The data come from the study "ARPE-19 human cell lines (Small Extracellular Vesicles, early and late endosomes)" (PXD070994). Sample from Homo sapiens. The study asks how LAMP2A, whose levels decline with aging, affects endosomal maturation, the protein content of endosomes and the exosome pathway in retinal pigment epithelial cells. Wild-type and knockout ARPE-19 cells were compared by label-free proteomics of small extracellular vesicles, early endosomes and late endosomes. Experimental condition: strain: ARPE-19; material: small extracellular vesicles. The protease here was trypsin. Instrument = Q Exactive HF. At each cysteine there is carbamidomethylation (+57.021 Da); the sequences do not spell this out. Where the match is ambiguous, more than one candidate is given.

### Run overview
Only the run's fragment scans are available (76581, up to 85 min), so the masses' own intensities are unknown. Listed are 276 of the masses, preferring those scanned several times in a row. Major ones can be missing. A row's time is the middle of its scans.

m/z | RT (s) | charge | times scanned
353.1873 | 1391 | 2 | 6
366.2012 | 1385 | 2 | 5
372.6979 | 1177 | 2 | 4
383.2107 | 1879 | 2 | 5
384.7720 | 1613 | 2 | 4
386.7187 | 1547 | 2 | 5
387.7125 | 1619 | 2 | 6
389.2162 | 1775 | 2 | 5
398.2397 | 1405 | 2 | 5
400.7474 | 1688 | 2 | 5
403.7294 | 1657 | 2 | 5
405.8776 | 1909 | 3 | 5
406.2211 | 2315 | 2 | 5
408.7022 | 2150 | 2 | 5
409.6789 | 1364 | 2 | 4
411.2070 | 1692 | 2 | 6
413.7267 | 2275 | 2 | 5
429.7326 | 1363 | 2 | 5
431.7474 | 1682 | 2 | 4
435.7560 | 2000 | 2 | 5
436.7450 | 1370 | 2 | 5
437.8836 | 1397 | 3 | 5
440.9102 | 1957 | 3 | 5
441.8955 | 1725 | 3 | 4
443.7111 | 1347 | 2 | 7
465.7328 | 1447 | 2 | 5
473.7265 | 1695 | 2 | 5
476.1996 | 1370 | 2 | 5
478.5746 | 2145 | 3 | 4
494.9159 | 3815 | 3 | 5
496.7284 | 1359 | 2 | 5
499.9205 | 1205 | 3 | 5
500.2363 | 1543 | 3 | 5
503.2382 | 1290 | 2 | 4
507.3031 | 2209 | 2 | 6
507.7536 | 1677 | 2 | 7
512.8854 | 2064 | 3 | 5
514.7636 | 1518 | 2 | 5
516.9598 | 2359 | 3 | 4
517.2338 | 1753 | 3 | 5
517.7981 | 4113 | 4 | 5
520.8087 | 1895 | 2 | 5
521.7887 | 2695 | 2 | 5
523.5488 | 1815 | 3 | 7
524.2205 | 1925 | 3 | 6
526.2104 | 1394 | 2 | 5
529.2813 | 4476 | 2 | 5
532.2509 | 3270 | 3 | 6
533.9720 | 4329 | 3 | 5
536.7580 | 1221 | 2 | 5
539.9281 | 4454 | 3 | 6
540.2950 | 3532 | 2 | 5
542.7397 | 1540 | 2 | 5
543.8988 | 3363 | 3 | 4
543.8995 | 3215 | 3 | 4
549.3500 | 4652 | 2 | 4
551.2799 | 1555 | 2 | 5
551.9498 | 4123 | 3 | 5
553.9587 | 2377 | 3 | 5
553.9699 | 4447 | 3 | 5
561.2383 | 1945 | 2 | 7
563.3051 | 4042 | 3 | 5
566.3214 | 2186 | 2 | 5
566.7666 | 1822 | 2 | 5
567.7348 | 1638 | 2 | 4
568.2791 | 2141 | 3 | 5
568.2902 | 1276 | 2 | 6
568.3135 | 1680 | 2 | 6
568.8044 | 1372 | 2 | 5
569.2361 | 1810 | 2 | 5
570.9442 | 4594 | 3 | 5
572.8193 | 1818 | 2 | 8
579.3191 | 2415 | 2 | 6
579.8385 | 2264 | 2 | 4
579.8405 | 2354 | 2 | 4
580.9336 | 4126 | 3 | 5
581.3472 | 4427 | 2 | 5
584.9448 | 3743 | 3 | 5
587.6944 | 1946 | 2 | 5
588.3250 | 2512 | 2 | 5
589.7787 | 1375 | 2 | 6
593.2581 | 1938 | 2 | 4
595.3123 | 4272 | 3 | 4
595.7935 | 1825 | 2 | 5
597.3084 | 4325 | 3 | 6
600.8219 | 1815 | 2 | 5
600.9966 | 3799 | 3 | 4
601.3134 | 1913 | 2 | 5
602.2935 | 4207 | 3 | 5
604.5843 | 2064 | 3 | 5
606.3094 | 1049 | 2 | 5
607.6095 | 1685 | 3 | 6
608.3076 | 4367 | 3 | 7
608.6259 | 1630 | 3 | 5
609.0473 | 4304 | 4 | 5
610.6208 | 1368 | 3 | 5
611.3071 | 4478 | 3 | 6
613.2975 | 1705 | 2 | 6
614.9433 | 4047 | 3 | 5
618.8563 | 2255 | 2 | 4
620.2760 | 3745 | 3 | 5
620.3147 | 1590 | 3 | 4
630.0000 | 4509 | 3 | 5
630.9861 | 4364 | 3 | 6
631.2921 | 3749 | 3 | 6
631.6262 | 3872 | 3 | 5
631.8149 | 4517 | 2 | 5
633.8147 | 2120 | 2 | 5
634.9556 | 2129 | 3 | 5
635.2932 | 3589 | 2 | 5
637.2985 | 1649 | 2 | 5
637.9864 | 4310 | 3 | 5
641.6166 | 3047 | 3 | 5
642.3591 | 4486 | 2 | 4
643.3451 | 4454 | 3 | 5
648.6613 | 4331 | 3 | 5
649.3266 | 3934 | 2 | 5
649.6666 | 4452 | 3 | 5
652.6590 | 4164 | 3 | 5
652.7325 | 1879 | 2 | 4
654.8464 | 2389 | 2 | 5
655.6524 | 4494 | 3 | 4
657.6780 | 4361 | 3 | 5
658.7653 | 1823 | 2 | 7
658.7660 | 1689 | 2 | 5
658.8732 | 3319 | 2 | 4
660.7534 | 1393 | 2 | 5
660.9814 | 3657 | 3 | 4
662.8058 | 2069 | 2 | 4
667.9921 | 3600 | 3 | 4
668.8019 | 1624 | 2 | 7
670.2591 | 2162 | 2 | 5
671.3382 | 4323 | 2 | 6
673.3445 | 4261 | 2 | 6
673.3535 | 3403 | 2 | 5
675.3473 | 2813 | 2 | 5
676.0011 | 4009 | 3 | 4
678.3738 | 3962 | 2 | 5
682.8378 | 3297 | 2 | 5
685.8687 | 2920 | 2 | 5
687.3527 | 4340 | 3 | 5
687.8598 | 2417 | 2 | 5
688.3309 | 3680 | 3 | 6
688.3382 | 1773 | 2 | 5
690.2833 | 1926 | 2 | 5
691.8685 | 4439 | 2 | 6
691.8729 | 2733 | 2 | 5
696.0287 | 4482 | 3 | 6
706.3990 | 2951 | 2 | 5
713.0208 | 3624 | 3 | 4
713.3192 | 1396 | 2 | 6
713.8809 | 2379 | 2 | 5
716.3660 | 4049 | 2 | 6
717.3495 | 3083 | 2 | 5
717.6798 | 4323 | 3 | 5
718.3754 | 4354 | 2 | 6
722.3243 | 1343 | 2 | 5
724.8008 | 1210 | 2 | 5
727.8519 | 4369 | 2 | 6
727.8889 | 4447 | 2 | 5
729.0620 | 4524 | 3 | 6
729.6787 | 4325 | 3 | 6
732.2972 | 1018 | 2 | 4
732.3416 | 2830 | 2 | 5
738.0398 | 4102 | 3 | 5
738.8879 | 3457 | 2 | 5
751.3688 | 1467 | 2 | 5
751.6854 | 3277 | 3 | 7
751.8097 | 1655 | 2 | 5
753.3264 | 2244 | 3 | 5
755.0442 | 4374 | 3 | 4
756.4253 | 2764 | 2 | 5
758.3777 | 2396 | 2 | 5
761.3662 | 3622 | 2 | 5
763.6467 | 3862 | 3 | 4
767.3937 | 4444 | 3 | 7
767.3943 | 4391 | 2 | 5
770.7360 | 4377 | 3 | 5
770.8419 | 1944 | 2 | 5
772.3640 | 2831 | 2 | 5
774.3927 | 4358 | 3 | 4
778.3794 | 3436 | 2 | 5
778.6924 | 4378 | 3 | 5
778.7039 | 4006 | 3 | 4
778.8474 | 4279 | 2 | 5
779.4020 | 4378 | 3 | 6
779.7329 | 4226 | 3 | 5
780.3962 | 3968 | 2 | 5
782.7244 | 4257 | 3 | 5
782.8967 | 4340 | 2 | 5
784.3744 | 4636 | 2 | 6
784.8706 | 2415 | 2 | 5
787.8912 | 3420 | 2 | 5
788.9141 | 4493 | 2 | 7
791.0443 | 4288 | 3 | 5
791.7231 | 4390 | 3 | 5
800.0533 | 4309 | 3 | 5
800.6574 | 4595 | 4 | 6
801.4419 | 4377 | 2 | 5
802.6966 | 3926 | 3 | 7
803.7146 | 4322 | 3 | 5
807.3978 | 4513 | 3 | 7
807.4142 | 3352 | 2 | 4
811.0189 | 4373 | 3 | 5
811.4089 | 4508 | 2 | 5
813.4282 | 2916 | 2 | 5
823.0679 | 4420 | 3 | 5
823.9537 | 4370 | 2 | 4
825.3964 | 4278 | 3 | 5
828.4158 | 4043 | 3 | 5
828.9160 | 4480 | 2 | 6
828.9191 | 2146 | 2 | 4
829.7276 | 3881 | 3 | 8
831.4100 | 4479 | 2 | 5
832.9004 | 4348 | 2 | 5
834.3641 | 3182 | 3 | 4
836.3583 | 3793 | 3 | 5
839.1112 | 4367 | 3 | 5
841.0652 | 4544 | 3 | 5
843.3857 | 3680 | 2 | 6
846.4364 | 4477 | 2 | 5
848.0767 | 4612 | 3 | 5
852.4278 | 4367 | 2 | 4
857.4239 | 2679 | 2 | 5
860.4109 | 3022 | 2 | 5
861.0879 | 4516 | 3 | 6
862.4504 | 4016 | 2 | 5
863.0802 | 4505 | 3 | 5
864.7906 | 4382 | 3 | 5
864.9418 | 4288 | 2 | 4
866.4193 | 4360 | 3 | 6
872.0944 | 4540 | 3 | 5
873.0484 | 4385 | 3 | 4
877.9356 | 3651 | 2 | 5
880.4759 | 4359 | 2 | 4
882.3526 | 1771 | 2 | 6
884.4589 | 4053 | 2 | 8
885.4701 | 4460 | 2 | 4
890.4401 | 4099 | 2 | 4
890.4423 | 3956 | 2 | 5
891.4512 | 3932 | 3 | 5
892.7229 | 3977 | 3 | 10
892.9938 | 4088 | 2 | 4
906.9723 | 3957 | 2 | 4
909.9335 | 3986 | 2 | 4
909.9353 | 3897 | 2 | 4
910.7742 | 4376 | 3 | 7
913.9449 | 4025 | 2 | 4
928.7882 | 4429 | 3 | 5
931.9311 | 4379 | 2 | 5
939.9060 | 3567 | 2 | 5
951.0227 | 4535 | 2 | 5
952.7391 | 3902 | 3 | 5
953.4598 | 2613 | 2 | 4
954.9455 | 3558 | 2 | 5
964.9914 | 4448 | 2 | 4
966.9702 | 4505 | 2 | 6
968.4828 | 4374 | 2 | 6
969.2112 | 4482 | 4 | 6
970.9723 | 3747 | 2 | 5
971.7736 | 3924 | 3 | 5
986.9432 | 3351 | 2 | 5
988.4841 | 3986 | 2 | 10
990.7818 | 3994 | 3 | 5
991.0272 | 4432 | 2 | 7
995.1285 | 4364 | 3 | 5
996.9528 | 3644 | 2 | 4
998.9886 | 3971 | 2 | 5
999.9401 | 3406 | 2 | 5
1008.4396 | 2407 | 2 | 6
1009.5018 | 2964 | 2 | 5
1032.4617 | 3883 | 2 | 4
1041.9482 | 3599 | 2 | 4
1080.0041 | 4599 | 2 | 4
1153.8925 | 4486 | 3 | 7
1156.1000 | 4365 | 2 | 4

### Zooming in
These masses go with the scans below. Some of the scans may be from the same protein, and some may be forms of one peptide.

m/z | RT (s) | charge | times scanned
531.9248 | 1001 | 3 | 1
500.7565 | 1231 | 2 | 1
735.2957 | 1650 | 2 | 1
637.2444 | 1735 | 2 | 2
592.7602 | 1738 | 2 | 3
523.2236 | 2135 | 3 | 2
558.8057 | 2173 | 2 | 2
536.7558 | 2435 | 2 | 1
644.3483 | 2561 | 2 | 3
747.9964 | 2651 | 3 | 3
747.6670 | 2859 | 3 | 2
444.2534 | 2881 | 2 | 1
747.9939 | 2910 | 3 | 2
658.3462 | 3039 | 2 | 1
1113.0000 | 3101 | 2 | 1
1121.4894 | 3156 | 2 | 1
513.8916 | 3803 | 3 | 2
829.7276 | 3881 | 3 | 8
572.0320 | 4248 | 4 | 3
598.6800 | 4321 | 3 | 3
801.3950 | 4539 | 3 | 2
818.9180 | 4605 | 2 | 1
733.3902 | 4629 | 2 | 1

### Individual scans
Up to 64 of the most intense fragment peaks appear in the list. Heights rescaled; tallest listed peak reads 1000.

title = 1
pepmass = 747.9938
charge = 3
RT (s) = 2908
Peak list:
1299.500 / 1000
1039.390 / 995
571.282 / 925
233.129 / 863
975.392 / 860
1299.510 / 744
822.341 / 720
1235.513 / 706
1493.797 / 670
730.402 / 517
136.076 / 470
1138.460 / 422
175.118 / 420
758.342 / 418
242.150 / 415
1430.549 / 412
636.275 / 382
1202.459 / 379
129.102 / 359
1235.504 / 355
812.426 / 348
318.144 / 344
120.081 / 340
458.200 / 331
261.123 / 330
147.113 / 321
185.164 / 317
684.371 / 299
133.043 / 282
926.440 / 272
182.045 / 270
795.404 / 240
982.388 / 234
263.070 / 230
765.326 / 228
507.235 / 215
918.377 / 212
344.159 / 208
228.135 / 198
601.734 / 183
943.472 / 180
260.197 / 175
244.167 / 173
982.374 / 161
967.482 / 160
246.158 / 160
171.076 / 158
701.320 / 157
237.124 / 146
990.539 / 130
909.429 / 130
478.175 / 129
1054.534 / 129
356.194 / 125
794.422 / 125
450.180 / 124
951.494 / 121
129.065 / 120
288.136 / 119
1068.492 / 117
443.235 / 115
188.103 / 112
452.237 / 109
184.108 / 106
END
Explained peaks:
y1 175.12
y2 246.16
y4 507.24
y5 636.28
y6 765.33
y7 822.34
y8 982.37
y9 1039.39
y10 1202.46
y10(2+) 601.73
y11 1299.51
y12 1430.55
b3 344.16
b4 458.20
b5 571.28
b6 684.37
b7 812.43
b8 943.47
y4-CH4SO 443.24
y6-CH4SO 701.32
y7-CH4SO 758.34
y8-CH4SO 918.38
y9-CH4SO 975.39
y10-CH4SO 1138.46
y11-CH4SO 1235.51
b7-H2O 794.42
b7-NH3 795.40
b8-NH3 926.44
a2 188.10
internal NL 228.14
internal PY-CO 233.13
internal LQ 242.15
internal PY 261.12
internal PYG 318.14
internal QNL 356.19
internal PYGC 478.18
C(cam) immonium 133.04
Y immonium 136.08
Top candidate: NTQNLLQMPYGCGEQ[Deamidated]NM[Oxidation]AR, 90% or NTQNLLQMPYGCGEQN[Deamidated]M[Oxidation]AR, 10%
The fragments leave the site open.
Source protein: Alpha-2-macroglobulin (A2M, Q7SIH1, Bos taurus), a common contaminant

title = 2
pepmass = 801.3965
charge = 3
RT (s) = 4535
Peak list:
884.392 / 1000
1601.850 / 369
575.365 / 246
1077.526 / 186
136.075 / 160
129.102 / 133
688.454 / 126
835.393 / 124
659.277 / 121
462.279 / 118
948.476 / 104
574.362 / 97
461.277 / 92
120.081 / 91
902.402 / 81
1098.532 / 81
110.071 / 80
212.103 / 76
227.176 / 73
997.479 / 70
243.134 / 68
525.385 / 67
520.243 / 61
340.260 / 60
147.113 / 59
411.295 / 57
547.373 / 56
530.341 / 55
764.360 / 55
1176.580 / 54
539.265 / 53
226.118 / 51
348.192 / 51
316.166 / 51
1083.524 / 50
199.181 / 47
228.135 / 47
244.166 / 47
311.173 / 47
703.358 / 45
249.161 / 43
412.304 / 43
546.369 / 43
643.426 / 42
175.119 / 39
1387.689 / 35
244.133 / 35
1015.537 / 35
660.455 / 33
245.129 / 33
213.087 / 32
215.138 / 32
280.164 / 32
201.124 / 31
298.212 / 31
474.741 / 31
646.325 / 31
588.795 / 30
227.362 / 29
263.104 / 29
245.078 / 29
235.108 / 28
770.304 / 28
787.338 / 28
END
Explained peaks:
y1 147.11
y2 244.17
y6 659.28
y7 787.34
y8 884.39
y9 997.48
y10 1098.53
b2 244.13
b4 520.24
b6 764.36
b7 835.39
b8 948.48
b8(2+) 474.74
b9 1077.53
b9(2+) 539.27
b10 1176.58
b10(2+) 588.80
b12(2+) 703.36
y1-H2O 129.10
y7-NH3 770.30
b2-H2O 226.12
b12-H2O 1387.69
internal TL 215.14
internal VQ 228.14
internal LE 243.13
internal DE 245.08
internal FP 245.13
internal PFA 316.17
F immonium 120.08
Top candidate: KDEFPFALEVQTLPQTCD[Dehydrated]GPK, 50% or KDEFPFALEVQTLPQT[Dehydrated]CDGPK, 40%
The fragments leave the site open.
Source protein: Alpha-2-macroglobulin (A2M, Q7SIH1, Bos taurus), a common contaminant

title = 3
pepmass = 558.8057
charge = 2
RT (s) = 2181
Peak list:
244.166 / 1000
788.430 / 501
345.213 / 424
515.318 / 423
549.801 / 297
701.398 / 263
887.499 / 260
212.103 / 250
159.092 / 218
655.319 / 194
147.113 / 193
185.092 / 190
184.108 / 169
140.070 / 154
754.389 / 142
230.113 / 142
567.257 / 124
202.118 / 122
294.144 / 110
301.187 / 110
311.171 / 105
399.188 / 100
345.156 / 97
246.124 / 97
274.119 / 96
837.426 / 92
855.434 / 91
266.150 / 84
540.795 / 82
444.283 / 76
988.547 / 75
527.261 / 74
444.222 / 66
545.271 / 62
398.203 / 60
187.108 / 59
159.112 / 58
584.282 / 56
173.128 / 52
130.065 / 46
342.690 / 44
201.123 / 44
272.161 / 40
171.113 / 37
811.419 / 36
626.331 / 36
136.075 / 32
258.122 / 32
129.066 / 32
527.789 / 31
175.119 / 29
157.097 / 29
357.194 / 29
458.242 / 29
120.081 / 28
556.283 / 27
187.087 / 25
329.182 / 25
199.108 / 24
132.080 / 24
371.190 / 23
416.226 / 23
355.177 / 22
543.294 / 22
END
Explained peaks:
y1 147.11
y2 244.17
y3 345.21
y4 444.28
y5 515.32
y6 701.40
y7 788.43
y8 887.50
y9 988.55
b2 230.11
b3 329.18
y6-NH3(2+) 342.69
b2-H2O 212.10
b3-H2O 311.17
b4-H2O 398.20
b4-NH3 399.19
b5-H2O 584.28
b6-H2O 655.32
b7-H2O 754.39
b8-H2O 855.43
a2 202.12
a3 301.19
precursor-H2O(2+) 549.80
internal VS-CO 159.11
internal AV 171.11
internal TV-CO 173.13
internal VS 187.11
internal TP 199.11
internal TV 201.12
internal SW-CO 246.12
internal WA 258.12
internal AVT 272.16
internal SW 274.12
internal SWA 345.16
internal WAV 357.19
internal VSWA 444.22
internal WAVT 458.24
W immonium 159.09
Top candidate: QTVSWAVTPK, 99%
Source protein: Alpha-2-macroglobulin (A2M, Q7SIH1, Bos taurus), a common contaminant

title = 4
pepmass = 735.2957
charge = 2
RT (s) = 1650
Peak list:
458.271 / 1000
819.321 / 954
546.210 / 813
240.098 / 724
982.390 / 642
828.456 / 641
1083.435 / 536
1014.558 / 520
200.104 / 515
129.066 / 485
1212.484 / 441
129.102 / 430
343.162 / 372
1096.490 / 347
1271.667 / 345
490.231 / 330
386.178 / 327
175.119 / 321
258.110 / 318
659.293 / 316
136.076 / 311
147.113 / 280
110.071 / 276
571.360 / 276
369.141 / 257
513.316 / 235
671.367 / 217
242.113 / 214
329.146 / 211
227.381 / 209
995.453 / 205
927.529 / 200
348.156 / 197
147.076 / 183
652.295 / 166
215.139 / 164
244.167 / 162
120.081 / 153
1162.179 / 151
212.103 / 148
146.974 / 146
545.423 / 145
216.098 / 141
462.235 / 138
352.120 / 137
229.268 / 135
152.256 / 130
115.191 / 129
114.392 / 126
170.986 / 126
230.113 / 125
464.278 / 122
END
Explained peaks:
y1 175.12
y4 386.18
y5 546.21
y6 659.29
y7 819.32
y8 982.39
y9 1083.44
y10 1212.48
b2 258.11
b2-H2O 240.10
b3-H2O 369.14
a2 230.11
Y immonium 136.08
Top candidate: EQETYCICGN[Ammonia-loss]GR, 70% or something else, 30%
Source protein: Alpha-2-macroglobulin (A2M, Q7SIH1, Bos taurus), a common contaminant, if the peptide is right

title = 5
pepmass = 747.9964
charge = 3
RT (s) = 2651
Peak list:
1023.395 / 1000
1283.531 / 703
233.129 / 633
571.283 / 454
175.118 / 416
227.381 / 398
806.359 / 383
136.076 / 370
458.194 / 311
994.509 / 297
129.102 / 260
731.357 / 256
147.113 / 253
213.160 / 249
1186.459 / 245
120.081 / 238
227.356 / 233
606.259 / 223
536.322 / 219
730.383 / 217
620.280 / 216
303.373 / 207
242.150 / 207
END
Same precursor as scan 1, but 4 min earlier. A modification may sit on another residue here, which would move the fragments between the two sites. Shared peaks include scan 1's b4, b5 and y1.
Explained peaks:
y1 175.12
y5 620.28
y9 1023.40
y10 1186.46
b4 458.19
b5 571.28
internal LQ 242.15
Y immonium 136.08
Top candidate: NTQNLLQM[Oxidation]PYGCGEQN[Deamidated]MAR, 70% or NTQNLLQM[Oxidation]PYGCGEQ[Deamidated]NMAR, 15%
The fragments leave the site open.
Source protein: Alpha-2-macroglobulin (A2M, Q7SIH1, Bos taurus), a common contaminant

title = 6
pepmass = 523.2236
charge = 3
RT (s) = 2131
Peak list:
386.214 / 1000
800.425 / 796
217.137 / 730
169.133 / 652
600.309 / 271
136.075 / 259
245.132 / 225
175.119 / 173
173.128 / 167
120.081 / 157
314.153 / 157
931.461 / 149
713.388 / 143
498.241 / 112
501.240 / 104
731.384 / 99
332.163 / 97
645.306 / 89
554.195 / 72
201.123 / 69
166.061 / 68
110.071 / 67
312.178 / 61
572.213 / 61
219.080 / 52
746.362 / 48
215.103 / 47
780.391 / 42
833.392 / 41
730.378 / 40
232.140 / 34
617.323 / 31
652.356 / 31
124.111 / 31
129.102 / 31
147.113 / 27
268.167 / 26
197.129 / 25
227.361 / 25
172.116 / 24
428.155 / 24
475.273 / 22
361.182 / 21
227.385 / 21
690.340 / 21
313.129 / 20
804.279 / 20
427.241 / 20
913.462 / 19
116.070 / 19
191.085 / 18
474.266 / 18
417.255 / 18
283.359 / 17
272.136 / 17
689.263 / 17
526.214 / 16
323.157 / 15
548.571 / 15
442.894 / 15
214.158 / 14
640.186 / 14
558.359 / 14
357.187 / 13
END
Explained peaks:
y1 175.12
y2 312.18
y4 498.24
y5 645.31
y5(2+) 323.16
y6 746.36
y7 833.39
b1 166.06
b2 313.13
b3 428.16
b5 572.21
y5-H2O(2+) 314.15
b5-H2O 554.20
H immonium 110.07
F immonium 120.08
Y immonium 136.08
Top candidate: [Formyl]-HFDGSYSTFGEHR, 90%
Source protein: Alpha-2-macroglobulin (A2M, Q7SIH1, Bos taurus), a common contaminant

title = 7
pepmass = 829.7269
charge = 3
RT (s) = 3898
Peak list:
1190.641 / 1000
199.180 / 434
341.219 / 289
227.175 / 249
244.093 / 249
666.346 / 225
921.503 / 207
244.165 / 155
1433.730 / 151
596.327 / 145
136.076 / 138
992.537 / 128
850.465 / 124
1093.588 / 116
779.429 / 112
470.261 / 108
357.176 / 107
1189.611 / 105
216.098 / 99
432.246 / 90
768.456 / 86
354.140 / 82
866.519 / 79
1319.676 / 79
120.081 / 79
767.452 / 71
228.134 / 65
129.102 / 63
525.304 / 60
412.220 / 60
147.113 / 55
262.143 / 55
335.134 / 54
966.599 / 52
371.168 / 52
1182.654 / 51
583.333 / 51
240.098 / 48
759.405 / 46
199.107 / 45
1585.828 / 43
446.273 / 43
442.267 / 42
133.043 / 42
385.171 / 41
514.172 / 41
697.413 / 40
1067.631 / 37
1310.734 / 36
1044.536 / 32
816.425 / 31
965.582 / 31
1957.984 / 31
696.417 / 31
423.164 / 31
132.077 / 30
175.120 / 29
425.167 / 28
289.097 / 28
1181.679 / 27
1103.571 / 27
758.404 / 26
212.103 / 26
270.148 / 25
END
Explained peaks:
y1 175.12
y4 446.27
y5 583.33
y6 696.42
y7 767.45
y8 866.52
y9 965.58
y11 1181.68
b2 240.10
b3 354.14
b4 514.17
y10-NH3(2+) 525.30
a2 212.10
F immonium 120.08
C(cam) immonium 133.04
Top candidate: [Gln->pyro-Glu]-QQNCQGGFSSTQDTVVALHALSR, 90%
Source protein: Alpha-2-macroglobulin (A2M, Q7SIH1, Bos taurus), a common contaminant

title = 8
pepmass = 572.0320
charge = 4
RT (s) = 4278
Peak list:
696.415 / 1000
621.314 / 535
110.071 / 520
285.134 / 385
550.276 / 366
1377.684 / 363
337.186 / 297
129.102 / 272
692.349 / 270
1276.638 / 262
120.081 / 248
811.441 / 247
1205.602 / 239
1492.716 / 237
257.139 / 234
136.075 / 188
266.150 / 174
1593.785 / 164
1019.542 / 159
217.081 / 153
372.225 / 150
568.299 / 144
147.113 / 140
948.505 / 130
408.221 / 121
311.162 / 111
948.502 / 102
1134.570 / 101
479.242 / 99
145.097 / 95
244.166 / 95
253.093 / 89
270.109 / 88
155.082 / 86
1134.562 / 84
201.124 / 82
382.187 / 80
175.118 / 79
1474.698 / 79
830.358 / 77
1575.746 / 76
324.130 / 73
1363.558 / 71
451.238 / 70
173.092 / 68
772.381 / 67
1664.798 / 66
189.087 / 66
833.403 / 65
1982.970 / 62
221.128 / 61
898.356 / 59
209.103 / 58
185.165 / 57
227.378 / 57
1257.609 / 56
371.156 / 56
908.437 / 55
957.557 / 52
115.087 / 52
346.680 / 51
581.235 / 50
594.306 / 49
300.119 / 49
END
Explained peaks:
y1 147.11
y4 372.23
y7 696.42
y8 811.44
y9 948.50
y10 1019.54
y11 1134.56
y12 1205.60
y13 1276.64
y14 1377.68
y15 1492.72
y17 1664.80
b2 285.13
b3 382.19
b4 479.24
b5 550.28
b6 621.31
b6(2+) 311.16
b7 692.35
b7(2+) 346.68
y1-H2O 129.10
y2-NH3 201.12
y16-H2O 1575.75
y21-H2O 1982.97
a2 257.14
internal AT-CO 145.10
internal PG 155.08
internal AT 173.09
internal TD-CO 189.09
internal AH 209.10
internal TD 217.08
internal HD 253.09
internal PPA 266.15
internal DAH 324.13
internal PPAA 337.19
internal PPAAA 408.22
H immonium 110.07
F immonium 120.08
Top candidate: HFPPAAATDTAADAHDPARPGAK, 99%
Source protein: Alpha-2-macroglobulin (A2M, Q7SIH1, Bos taurus), a common contaminant

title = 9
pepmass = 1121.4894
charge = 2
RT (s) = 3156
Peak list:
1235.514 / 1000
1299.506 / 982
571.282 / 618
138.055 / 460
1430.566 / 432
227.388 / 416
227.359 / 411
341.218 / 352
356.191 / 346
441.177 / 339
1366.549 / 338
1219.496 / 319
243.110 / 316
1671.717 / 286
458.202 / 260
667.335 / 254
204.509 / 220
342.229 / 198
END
Explained peaks:
y11 1299.51
y12 1430.57
y14 1671.72
b4 458.20
b5 571.28
y11-CH4SO 1235.51
b4-NH3 441.18
b6-NH3 667.34
internal QN 243.11
internal NLL 341.22
Top candidate: NTQNLLQMPYGCGEQN[Deamidated]M[Oxidation]AR, 45% or NTQNLLQMPYGCGEQ[Deamidated]NM[Oxidation]AR, 10% or something else, 45%
The fragments leave the site open.
Source protein: Alpha-2-macroglobulin (A2M, Q7SIH1, Bos taurus), a common contaminant, if the peptide is right

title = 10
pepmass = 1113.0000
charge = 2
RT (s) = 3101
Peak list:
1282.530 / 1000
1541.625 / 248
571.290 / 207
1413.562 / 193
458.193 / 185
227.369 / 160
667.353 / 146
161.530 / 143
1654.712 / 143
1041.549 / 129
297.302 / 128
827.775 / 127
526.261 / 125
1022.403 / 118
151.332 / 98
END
Against scan 1, this peptide measures about 16.97 Da lighter. Shared peaks include that scan's b4 and b5. Moved by the same mass: scan 1's y9 to 1022.40, y11 to 1282.53, y12 to 1413.56.
Explained peaks:
y9 1022.40
y11 1282.53
y12 1413.56
y13 1541.63
y14 1654.71
b4 458.19
b5 571.29
b6-NH3 667.35
Top candidate: NTQNLLQMPYGCGEQNMAR, 90%
Source protein: Alpha-2-macroglobulin (A2M, Q7SIH1, Bos taurus), a common contaminant

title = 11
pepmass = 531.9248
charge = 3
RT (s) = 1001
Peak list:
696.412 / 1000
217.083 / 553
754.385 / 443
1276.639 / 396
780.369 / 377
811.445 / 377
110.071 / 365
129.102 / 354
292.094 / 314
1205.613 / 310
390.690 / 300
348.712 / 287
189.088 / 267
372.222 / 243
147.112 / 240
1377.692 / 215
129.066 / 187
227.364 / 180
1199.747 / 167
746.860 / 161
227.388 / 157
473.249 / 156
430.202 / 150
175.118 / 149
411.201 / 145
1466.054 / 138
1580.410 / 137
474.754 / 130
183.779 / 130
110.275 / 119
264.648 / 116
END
Against scan 8, this peptide measures about 691.35 Da lighter. Shared peaks include scan 8's y1, y4, y7, y8, y12, y13 and y14.
Explained peaks:
y1 147.11
y4 372.22
y7 696.41
y7(2+) 348.71
y8 811.45
y9(2+) 474.75
y12 1205.61
y13 1276.64
y14 1377.69
y15(2+) 746.86
b2 217.08
y1-H2O 129.10
a2 189.09
internal GA 129.07
H immonium 110.07
Top candidate: TDTAADAHDPARPGAK, 99%
Source protein: Alpha-2-macroglobulin (A2M, Q7SIH1, Bos taurus), a common contaminant

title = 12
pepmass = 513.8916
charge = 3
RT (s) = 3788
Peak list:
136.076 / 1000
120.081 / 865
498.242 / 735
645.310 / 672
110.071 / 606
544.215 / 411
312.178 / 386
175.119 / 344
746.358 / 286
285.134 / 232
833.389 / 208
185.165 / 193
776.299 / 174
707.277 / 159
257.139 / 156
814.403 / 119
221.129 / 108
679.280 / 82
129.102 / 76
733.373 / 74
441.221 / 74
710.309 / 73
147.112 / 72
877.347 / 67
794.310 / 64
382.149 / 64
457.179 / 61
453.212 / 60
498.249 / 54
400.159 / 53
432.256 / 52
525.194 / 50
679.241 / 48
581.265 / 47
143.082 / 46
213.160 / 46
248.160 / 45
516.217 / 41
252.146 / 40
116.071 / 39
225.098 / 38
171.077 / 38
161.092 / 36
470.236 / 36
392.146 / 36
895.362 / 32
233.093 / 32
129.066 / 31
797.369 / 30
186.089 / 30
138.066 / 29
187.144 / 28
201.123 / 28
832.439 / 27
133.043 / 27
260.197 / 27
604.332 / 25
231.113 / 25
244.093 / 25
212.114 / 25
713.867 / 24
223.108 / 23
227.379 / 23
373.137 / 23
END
Compared with scan 6, this peptide measures about 28.00 Da lighter. The peaks in common include that scan's y1, y2, y4, y5, y6 and y7. Moved by the same mass: that scan's b2 to 285.13, b3 to 400.16, b5 to 544.22.
Explained peaks:
y1 175.12
y2 312.18
y3 441.22
y4 498.24
y5 645.31
y6 746.36
y7 833.39
b2 285.13
b3 400.16
b4 457.18
b5 544.22
b6 707.28
b7 794.31
b8 895.36
b3-H2O 382.15
b7-H2O 776.30
b8-H2O 877.35
a2 257.14
a5 516.22
a6 679.28
H immonium 110.07
F immonium 120.08
Y immonium 136.08
Top candidate: HFDGSYSTFGEHR, 99%
Source protein: Alpha-2-macroglobulin (A2M, Q7SIH1, Bos taurus), a common contaminant

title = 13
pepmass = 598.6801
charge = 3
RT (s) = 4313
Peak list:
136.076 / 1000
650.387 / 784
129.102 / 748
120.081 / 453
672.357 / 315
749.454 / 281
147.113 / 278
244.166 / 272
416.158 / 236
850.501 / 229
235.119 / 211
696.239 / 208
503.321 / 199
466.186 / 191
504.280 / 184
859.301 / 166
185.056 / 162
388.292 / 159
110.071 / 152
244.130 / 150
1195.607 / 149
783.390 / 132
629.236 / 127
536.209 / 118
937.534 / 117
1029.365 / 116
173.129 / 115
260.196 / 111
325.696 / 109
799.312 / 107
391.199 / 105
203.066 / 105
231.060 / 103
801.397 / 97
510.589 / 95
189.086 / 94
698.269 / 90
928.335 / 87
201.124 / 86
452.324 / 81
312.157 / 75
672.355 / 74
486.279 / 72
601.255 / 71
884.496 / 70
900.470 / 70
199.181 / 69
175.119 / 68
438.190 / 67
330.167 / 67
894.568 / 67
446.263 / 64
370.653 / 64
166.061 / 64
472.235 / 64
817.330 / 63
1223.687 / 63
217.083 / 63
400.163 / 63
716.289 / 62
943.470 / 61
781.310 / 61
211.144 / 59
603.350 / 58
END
Explained peaks:
y1 147.11
y4 446.26
y6 672.36
y7 801.40
y8 900.47
y11 1223.69
b2 217.08
b3 330.17
b8 894.57
y1-H2O 129.10
y7-H2O 783.39
y11-H2O(2+) 603.35
b3-H2O 312.16
b6-H2O 650.39
b6-H2O(2+) 325.70
a2 189.09
internal IIKP 452.32
Top candidate: DTIIKPLLVEPEGLEK, 99%
Source protein: Alpha-2-macroglobulin (A2M, Q7SIH1, Bos taurus), a common contaminant
Looks chimeric with: DDPHACYSTVFDKLK (3+, m/z 599.28): b2 231.06, y2 260.20, y3 388.29, y4 503.32, b5 536.21, b6 696.24, y6 749.45, y7 850.50, b7 859.30, y8 937.53

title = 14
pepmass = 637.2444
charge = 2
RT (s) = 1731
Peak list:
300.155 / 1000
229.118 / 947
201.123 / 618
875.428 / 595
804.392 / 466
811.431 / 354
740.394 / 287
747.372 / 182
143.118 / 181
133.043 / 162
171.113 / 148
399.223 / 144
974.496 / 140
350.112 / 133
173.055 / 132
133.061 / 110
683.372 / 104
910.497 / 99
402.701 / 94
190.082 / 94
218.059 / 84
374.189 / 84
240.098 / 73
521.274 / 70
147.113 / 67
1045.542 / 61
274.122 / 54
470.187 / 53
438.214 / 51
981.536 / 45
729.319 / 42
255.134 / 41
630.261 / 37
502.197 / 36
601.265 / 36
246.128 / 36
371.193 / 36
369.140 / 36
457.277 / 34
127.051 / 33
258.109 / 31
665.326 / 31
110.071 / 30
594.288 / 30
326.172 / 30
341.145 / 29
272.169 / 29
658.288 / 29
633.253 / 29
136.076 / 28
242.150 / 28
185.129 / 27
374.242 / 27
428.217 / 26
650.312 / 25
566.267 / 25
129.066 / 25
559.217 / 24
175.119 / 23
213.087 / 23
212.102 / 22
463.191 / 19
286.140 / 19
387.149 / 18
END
Explained peaks:
y1 133.06
y2 190.08
y3 350.11
y4 463.19
b2 258.11
b3 387.15
y2-NH3 173.06
b2-H2O 240.10
b3-H2O 369.14
b4-H2O 470.19
b5-H2O 633.25
C(cam) immonium 133.04
Y immonium 136.08
Top candidate: EQETYCICGN, 90%
Source protein: Alpha-2-macroglobulin (A2M, Q7SIH1, Bos taurus), a common contaminant

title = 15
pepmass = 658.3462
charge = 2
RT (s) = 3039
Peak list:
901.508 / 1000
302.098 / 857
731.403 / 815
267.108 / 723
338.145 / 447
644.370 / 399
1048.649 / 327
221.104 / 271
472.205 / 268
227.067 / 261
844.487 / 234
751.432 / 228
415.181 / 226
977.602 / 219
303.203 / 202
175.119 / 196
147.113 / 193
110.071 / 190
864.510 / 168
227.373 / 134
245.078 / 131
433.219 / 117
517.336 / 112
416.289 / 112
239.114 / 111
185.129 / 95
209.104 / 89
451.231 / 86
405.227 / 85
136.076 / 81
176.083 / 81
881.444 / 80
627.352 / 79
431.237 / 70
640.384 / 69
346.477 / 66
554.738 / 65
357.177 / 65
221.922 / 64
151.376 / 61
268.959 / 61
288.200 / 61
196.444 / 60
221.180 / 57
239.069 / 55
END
Explained peaks:
y1 175.12
y2 288.20
y6 644.37
y7 731.40
y8 844.49
y9 901.51
b2 245.08
b3 302.10
b4 415.18
b5 472.21
b2-H2O 227.07
internal SPTA 357.18
Top candidate: [Formyl]-DTGLGLSPTASLR, 85% or something else, 15%
Source protein: Alpha-2-macroglobulin (A2M, Q7SIH1, Bos taurus), a common contaminant

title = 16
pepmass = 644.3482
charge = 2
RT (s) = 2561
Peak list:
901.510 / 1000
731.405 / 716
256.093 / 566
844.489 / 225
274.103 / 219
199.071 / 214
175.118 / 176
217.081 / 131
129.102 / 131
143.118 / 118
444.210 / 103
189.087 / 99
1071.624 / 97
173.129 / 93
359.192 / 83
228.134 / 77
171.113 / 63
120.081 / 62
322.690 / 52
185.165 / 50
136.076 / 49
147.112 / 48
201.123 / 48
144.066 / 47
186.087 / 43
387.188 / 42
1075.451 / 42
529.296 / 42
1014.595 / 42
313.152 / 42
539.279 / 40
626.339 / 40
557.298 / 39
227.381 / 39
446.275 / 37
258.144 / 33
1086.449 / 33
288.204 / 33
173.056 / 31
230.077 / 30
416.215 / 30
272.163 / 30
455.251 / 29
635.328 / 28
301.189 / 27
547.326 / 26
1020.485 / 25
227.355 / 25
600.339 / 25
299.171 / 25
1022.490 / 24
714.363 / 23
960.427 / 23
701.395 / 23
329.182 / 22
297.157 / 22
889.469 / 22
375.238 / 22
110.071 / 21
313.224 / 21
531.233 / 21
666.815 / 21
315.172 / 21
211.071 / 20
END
Against scan 15, this peptide measures about 28.00 Da lighter. The peaks in common include scan 15's y1, y2, y7, y8 and y9. Shifted by that mass: that scan's b2 to 217.08, b3 to 274.10, b4 to 387.19, b5 to 444.21.
Explained peaks:
y1 175.12
y2 288.20
y3 375.24
y4 446.28
y5 547.33
y6(2+) 322.69
y7 731.41
y8 844.49
y9 901.51
y10 1014.60
y11 1071.62
b2 217.08
b3 274.10
b4 387.19
b5 444.21
b6 557.30
b2-H2O 199.07
b3-H2O 256.09
b6-H2O 539.28
a2 189.09
a4 359.19
a5 416.22
a6 529.30
internal GL-CO 143.12
internal GL 171.11
internal LS-CO 173.13
internal LS 201.12
internal GLG 228.13
internal GLS 258.14
internal TGL 272.16
internal TGLG 329.18
Top candidate: DTGLGLSPTASLR, 99%
Source protein: Alpha-2-macroglobulin (A2M, Q7SIH1, Bos taurus), a common contaminant

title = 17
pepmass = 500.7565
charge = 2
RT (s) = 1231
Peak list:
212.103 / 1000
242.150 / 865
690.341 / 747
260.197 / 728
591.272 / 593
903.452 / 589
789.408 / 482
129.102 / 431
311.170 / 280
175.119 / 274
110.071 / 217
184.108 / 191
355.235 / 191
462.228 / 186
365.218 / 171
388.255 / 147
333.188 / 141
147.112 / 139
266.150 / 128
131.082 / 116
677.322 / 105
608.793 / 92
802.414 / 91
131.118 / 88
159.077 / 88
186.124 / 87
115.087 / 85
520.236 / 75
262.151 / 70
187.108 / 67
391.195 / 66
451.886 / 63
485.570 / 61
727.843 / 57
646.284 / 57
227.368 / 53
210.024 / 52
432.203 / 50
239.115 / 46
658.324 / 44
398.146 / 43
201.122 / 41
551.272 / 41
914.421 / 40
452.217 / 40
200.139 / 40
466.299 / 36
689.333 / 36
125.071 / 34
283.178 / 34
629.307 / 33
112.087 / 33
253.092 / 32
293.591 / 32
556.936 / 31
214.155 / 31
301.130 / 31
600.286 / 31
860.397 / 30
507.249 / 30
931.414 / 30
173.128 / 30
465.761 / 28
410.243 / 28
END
Explained peaks:
y1 175.12
y3 333.19
y4 462.23
y5 591.27
y6 690.34
y7 789.41
y8 903.45
b2 212.10
b3 311.17
b4 410.24
a2 184.11
a3 283.18
internal SA-CO 131.08
internal SA 159.08
R-NH3 immonium 112.09
Top candidate: PNVVEESAR, 99%
Source protein: Alpha-2-macroglobulin (A2M, Q7SIH1, Bos taurus), a common contaminant

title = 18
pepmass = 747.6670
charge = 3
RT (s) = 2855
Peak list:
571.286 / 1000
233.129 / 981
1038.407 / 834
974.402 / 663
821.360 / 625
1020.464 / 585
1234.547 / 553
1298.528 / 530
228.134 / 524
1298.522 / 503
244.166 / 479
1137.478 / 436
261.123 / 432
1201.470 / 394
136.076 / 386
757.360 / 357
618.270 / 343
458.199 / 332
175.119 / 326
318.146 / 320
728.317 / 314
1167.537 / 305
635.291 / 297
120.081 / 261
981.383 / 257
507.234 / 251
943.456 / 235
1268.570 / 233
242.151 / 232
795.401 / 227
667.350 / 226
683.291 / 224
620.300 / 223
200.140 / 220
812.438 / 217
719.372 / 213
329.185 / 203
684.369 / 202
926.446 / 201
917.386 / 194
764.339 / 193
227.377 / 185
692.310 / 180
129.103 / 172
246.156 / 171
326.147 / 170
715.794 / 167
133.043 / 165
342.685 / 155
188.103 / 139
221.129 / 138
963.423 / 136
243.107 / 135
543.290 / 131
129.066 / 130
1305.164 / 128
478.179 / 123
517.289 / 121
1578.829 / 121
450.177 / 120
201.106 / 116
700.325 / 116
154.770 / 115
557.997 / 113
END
Relative to scan 1, the neutral mass is about 0.98 Da lighter. The peaks in common include that scan's b4, b5, b6, b7, b8, y1, y2 and y4. Shifted by that mass: that scan's y5 to 635.29, y6 to 764.34, y7 to 821.36, y8 to 981.38, y9 to 1038.41.
Explained peaks:
y1 175.12
y2 246.16
y4 507.23
y5 635.29
y5(2+) 318.15
y6 764.34
y7 821.36
y8 981.38
y9 1038.41
y10 1201.47
y11 1298.53
b4 458.20
b5 571.29
b6 684.37
b7 812.44
b8 943.46
y5-NH3 618.27
y7-CH4SO 757.36
y8-CH4SO 917.39
y10-CH4SO 1137.48
b3-H2O 326.15
b6-NH3 667.35
b7-NH3 795.40
b8-NH3 926.45
a2 188.10
a5 543.29
internal NL-CO 200.14
internal NL 228.13
internal PY-CO 233.13
internal LQ 242.15
internal QN 243.11
internal PY 261.12
internal PYGC 478.18
C(cam) immonium 133.04
Y immonium 136.08
Top candidate: NTQNLLQMPYGCGEQNM[Oxidation]AR, 99%
Source protein: Alpha-2-macroglobulin (A2M, Q7SIH1, Bos taurus), a common contaminant

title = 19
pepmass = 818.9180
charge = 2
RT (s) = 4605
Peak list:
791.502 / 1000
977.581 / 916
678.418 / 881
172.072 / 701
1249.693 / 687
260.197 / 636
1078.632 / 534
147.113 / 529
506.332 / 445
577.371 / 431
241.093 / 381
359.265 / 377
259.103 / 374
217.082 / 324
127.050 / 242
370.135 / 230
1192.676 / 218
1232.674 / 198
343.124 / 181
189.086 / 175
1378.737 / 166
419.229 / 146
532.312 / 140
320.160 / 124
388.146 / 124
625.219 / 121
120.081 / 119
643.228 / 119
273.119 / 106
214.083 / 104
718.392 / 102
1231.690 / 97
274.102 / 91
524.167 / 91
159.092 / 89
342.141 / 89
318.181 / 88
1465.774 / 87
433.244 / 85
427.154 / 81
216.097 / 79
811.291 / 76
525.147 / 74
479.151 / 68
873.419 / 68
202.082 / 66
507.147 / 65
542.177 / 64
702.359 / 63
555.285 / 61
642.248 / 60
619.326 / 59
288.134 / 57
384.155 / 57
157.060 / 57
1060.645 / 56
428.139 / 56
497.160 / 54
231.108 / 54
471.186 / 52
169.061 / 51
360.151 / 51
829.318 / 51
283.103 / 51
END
Explained peaks:
y1 147.11
y2 260.20
y3 359.27
y4 506.33
y5 577.37
y6 678.42
y7 791.50
y8 977.58
y9 1078.63
y10 1192.68
y11 1249.69
y12 1378.74
y13 1465.77
b2 172.07
b3 259.10
b4 388.15
y11-H2O 1231.69
y11-NH3 1232.67
b3-H2O 241.09
b4-H2O 370.14
b5-H2O 427.15
b5-NH3 428.14
b7-H2O 642.25
b7-NH3 643.23
b8-NH3 829.32
a3 231.11
a4 360.15
internal SE-CO 189.09
internal NS 202.08
internal NT 216.10
internal SE 217.08
internal GNT 273.12
internal SEG 274.10
internal TW 288.13
internal AFV 318.18
internal TAF 320.16
internal TAFV 419.23
internal LTAF 433.24
F immonium 120.08
W immonium 159.09
Top candidate: GNSEGNTWLTAFVLK, 99%
Source protein: Alpha-2-macroglobulin (A2M, Q7SIH1, Bos taurus), a common contaminant

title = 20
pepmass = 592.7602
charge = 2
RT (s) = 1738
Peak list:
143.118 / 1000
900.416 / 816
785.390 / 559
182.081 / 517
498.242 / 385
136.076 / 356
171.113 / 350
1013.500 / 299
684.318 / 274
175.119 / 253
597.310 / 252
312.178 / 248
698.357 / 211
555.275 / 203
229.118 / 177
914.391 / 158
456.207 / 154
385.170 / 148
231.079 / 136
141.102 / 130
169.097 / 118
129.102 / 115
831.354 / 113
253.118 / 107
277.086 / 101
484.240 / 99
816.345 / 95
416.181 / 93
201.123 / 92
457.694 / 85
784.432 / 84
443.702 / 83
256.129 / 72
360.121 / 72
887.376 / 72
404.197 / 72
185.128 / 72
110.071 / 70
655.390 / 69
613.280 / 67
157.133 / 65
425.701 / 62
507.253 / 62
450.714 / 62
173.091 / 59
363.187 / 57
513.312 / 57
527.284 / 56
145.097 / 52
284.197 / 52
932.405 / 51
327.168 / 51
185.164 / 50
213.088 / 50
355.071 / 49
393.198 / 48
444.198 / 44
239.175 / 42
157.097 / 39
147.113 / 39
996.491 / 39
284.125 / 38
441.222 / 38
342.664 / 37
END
Explained peaks:
y1 182.08
y2 253.12
b2 169.10
b3 256.13
b4 327.17
b5 456.21
b6 555.28
b7 684.32
b8 831.35
b9 932.41
b9-H2O 914.39
a2 141.10
a6 527.28
internal PSAE 385.17
internal PSAEV 484.24
internal PSAEVE 613.28
Y immonium 136.08
Top candidate: APSAEVEM[Oxidation]TAY, 99%
Source protein: Alpha-2-macroglobulin (A2M, Q7SIH1, Bos taurus), a common contaminant

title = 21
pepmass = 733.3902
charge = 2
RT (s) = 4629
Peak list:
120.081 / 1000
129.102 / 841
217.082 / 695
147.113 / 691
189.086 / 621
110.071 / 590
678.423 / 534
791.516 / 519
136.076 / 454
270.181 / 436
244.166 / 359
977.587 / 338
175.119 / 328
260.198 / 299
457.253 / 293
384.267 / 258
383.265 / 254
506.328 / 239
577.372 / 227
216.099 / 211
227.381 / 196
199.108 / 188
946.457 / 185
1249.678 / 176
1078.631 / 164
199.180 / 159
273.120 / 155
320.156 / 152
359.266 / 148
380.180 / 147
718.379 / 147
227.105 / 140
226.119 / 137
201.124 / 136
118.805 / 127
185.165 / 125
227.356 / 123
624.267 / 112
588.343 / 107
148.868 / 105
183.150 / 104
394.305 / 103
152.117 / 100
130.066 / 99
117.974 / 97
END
Compared with scan 19, this peptide measures about 171.06 Da lighter. The peaks in common include that scan's y3, y4, y5, y6, y7, y8, y9 and y11.
Explained peaks:
y1 147.11
y2 260.20
y3 359.27
y4 506.33
y5 577.37
y6 678.42
y7 791.52
y8 977.59
y9 1078.63
y11 1249.68
b2 217.08
y1-H2O 129.10
a2 189.09
internal NT 216.10
internal GNT 273.12
F immonium 120.08
Top candidate: SEGNTWLTAFVLK, 99%
Source protein: Alpha-2-macroglobulin (A2M, Q7SIH1, Bos taurus), a common contaminant

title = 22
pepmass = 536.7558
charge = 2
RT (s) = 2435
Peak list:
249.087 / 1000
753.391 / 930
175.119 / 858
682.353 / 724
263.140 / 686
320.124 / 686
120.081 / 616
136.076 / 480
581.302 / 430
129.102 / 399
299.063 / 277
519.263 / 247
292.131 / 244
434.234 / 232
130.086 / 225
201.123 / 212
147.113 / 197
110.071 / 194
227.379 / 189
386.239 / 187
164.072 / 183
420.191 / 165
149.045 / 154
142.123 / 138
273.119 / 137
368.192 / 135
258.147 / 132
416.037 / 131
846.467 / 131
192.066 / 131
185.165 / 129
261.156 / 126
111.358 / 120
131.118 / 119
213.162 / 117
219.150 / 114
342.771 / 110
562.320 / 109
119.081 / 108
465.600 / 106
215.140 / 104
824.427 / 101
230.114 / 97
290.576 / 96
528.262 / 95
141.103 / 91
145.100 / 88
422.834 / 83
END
Explained peaks:
y1 175.12
y4 434.23
y5 581.30
y6 682.35
y7 753.39
y8 824.43
b1 192.07
b2 249.09
b3 320.12
y7-H2O(2+) 368.19
a1 164.07
a3 292.13
F immonium 120.08
Y immonium 136.08
Top candidate: [Formyl]-YGAATFTSAR, 90%
Source protein: Alpha-2-macroglobulin (A2M, Q7SIH1, Bos taurus), a common contaminant

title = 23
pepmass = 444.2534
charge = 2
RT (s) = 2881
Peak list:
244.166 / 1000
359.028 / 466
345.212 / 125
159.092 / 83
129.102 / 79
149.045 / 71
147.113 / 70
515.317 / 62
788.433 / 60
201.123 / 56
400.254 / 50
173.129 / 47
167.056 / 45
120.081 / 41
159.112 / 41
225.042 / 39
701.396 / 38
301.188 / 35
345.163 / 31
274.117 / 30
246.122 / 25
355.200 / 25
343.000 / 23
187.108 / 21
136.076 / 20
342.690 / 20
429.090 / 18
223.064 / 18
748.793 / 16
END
Against scan 3, the neutral mass is about 229.10 Da lighter. Recurring here: that scan's y1, y2, y3, y5, y6 and y7.
Explained peaks:
y1 147.11
y2 244.17
y3 345.21
y5 515.32
y6 701.40
y7 788.43
b2 187.11
y1-H2O 129.10
y6-NH3(2+) 342.69
a2 159.11
internal VT-CO 173.13
internal VT 201.12
internal SW-CO 246.12
internal SW 274.12
W immonium 159.09
Top candidate: VSWAVTPK, 99%
Source protein: Alpha-2-macroglobulin (A2M, Q7SIH1, Bos taurus), a common contaminant

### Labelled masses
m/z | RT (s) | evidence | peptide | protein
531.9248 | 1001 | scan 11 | TDTAADAHDPARPGAK | A2M of Bos taurus, a contaminant
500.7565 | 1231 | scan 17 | PNVVEESAR | A2M of Bos taurus, a contaminant
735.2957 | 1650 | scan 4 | EQETYCICGN[Ammonia-loss]GR (uncertain) | A2M of Bos taurus, a contaminant, if the peptide is right
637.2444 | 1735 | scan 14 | EQETYCICGN | A2M of Bos taurus, a contaminant
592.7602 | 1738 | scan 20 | APSAEVEM[Oxidation]TAY | A2M of Bos taurus, a contaminant
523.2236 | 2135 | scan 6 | [Formyl]-HFDGSYSTFGEHR | A2M of Bos taurus, a contaminant
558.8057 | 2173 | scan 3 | QTVSWAVTPK | A2M of Bos taurus, a contaminant
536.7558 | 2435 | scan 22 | [Formyl]-YGAATFTSAR | A2M of Bos taurus, a contaminant
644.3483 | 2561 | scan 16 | DTGLGLSPTASLR | A2M of Bos taurus, a contaminant
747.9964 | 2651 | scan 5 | NTQNLLQM[Oxidation]PYGCGEQN[Deamidated]MAR (site uncertain) | A2M of Bos taurus, a contaminant
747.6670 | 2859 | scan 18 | NTQNLLQMPYGCGEQNM[Oxidation]AR | A2M of Bos taurus, a contaminant
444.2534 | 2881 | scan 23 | VSWAVTPK | A2M of Bos taurus, a contaminant
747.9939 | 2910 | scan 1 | NTQNLLQMPYGCGEQ[Deamidated]NM[Oxidation]AR (site uncertain) | A2M of Bos taurus, a contaminant
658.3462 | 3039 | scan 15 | [Formyl]-DTGLGLSPTASLR | A2M of Bos taurus, a contaminant
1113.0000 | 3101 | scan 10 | NTQNLLQMPYGCGEQNMAR | A2M of Bos taurus, a contaminant
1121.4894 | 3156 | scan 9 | NTQNLLQMPYGCGEQN[Deamidated]M[Oxidation]AR (only a guess) | A2M of Bos taurus, a contaminant, if the peptide is right
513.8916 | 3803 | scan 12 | HFDGSYSTFGEHR | A2M of Bos taurus, a contaminant
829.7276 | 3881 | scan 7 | [Gln->pyro-Glu]-QQNCQGGFSSTQDTVVALHALSR | A2M of Bos taurus, a contaminant
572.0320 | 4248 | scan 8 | HFPPAAATDTAADAHDPARPGAK | A2M of Bos taurus, a contaminant
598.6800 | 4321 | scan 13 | DTIIKPLLVEPEGLEK | A2M of Bos taurus, a contaminant
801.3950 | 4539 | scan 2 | KDEFPFALEVQTLPQTCD[Dehydrated]GPK (site uncertain) | A2M of Bos taurus, a contaminant
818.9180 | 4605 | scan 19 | GNSEGNTWLTAFVLK | A2M of Bos taurus, a contaminant
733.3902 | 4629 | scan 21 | SEGNTWLTAFVLK | A2M of Bos taurus, a contaminant

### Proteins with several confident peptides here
- Scans 1, 2, 3, 5, 6, 7, 8, 10, 11, 12, 13, 14, 15, 16, 17, 18, 19, 20, 21, 22 and 23: 16 peptides of Alpha-2-macroglobulin (A2M, Q7SIH1, Bos taurus), a common contaminant. These scans cover residues 777-789, 843-852, 855-864, 898-913, 941-963, 974-982, 998-1016, 1057-1084, 1238-1248, 1278-1310 and 1373-1393 of its 1510 residues. Scans 4 and 9 may belong here too.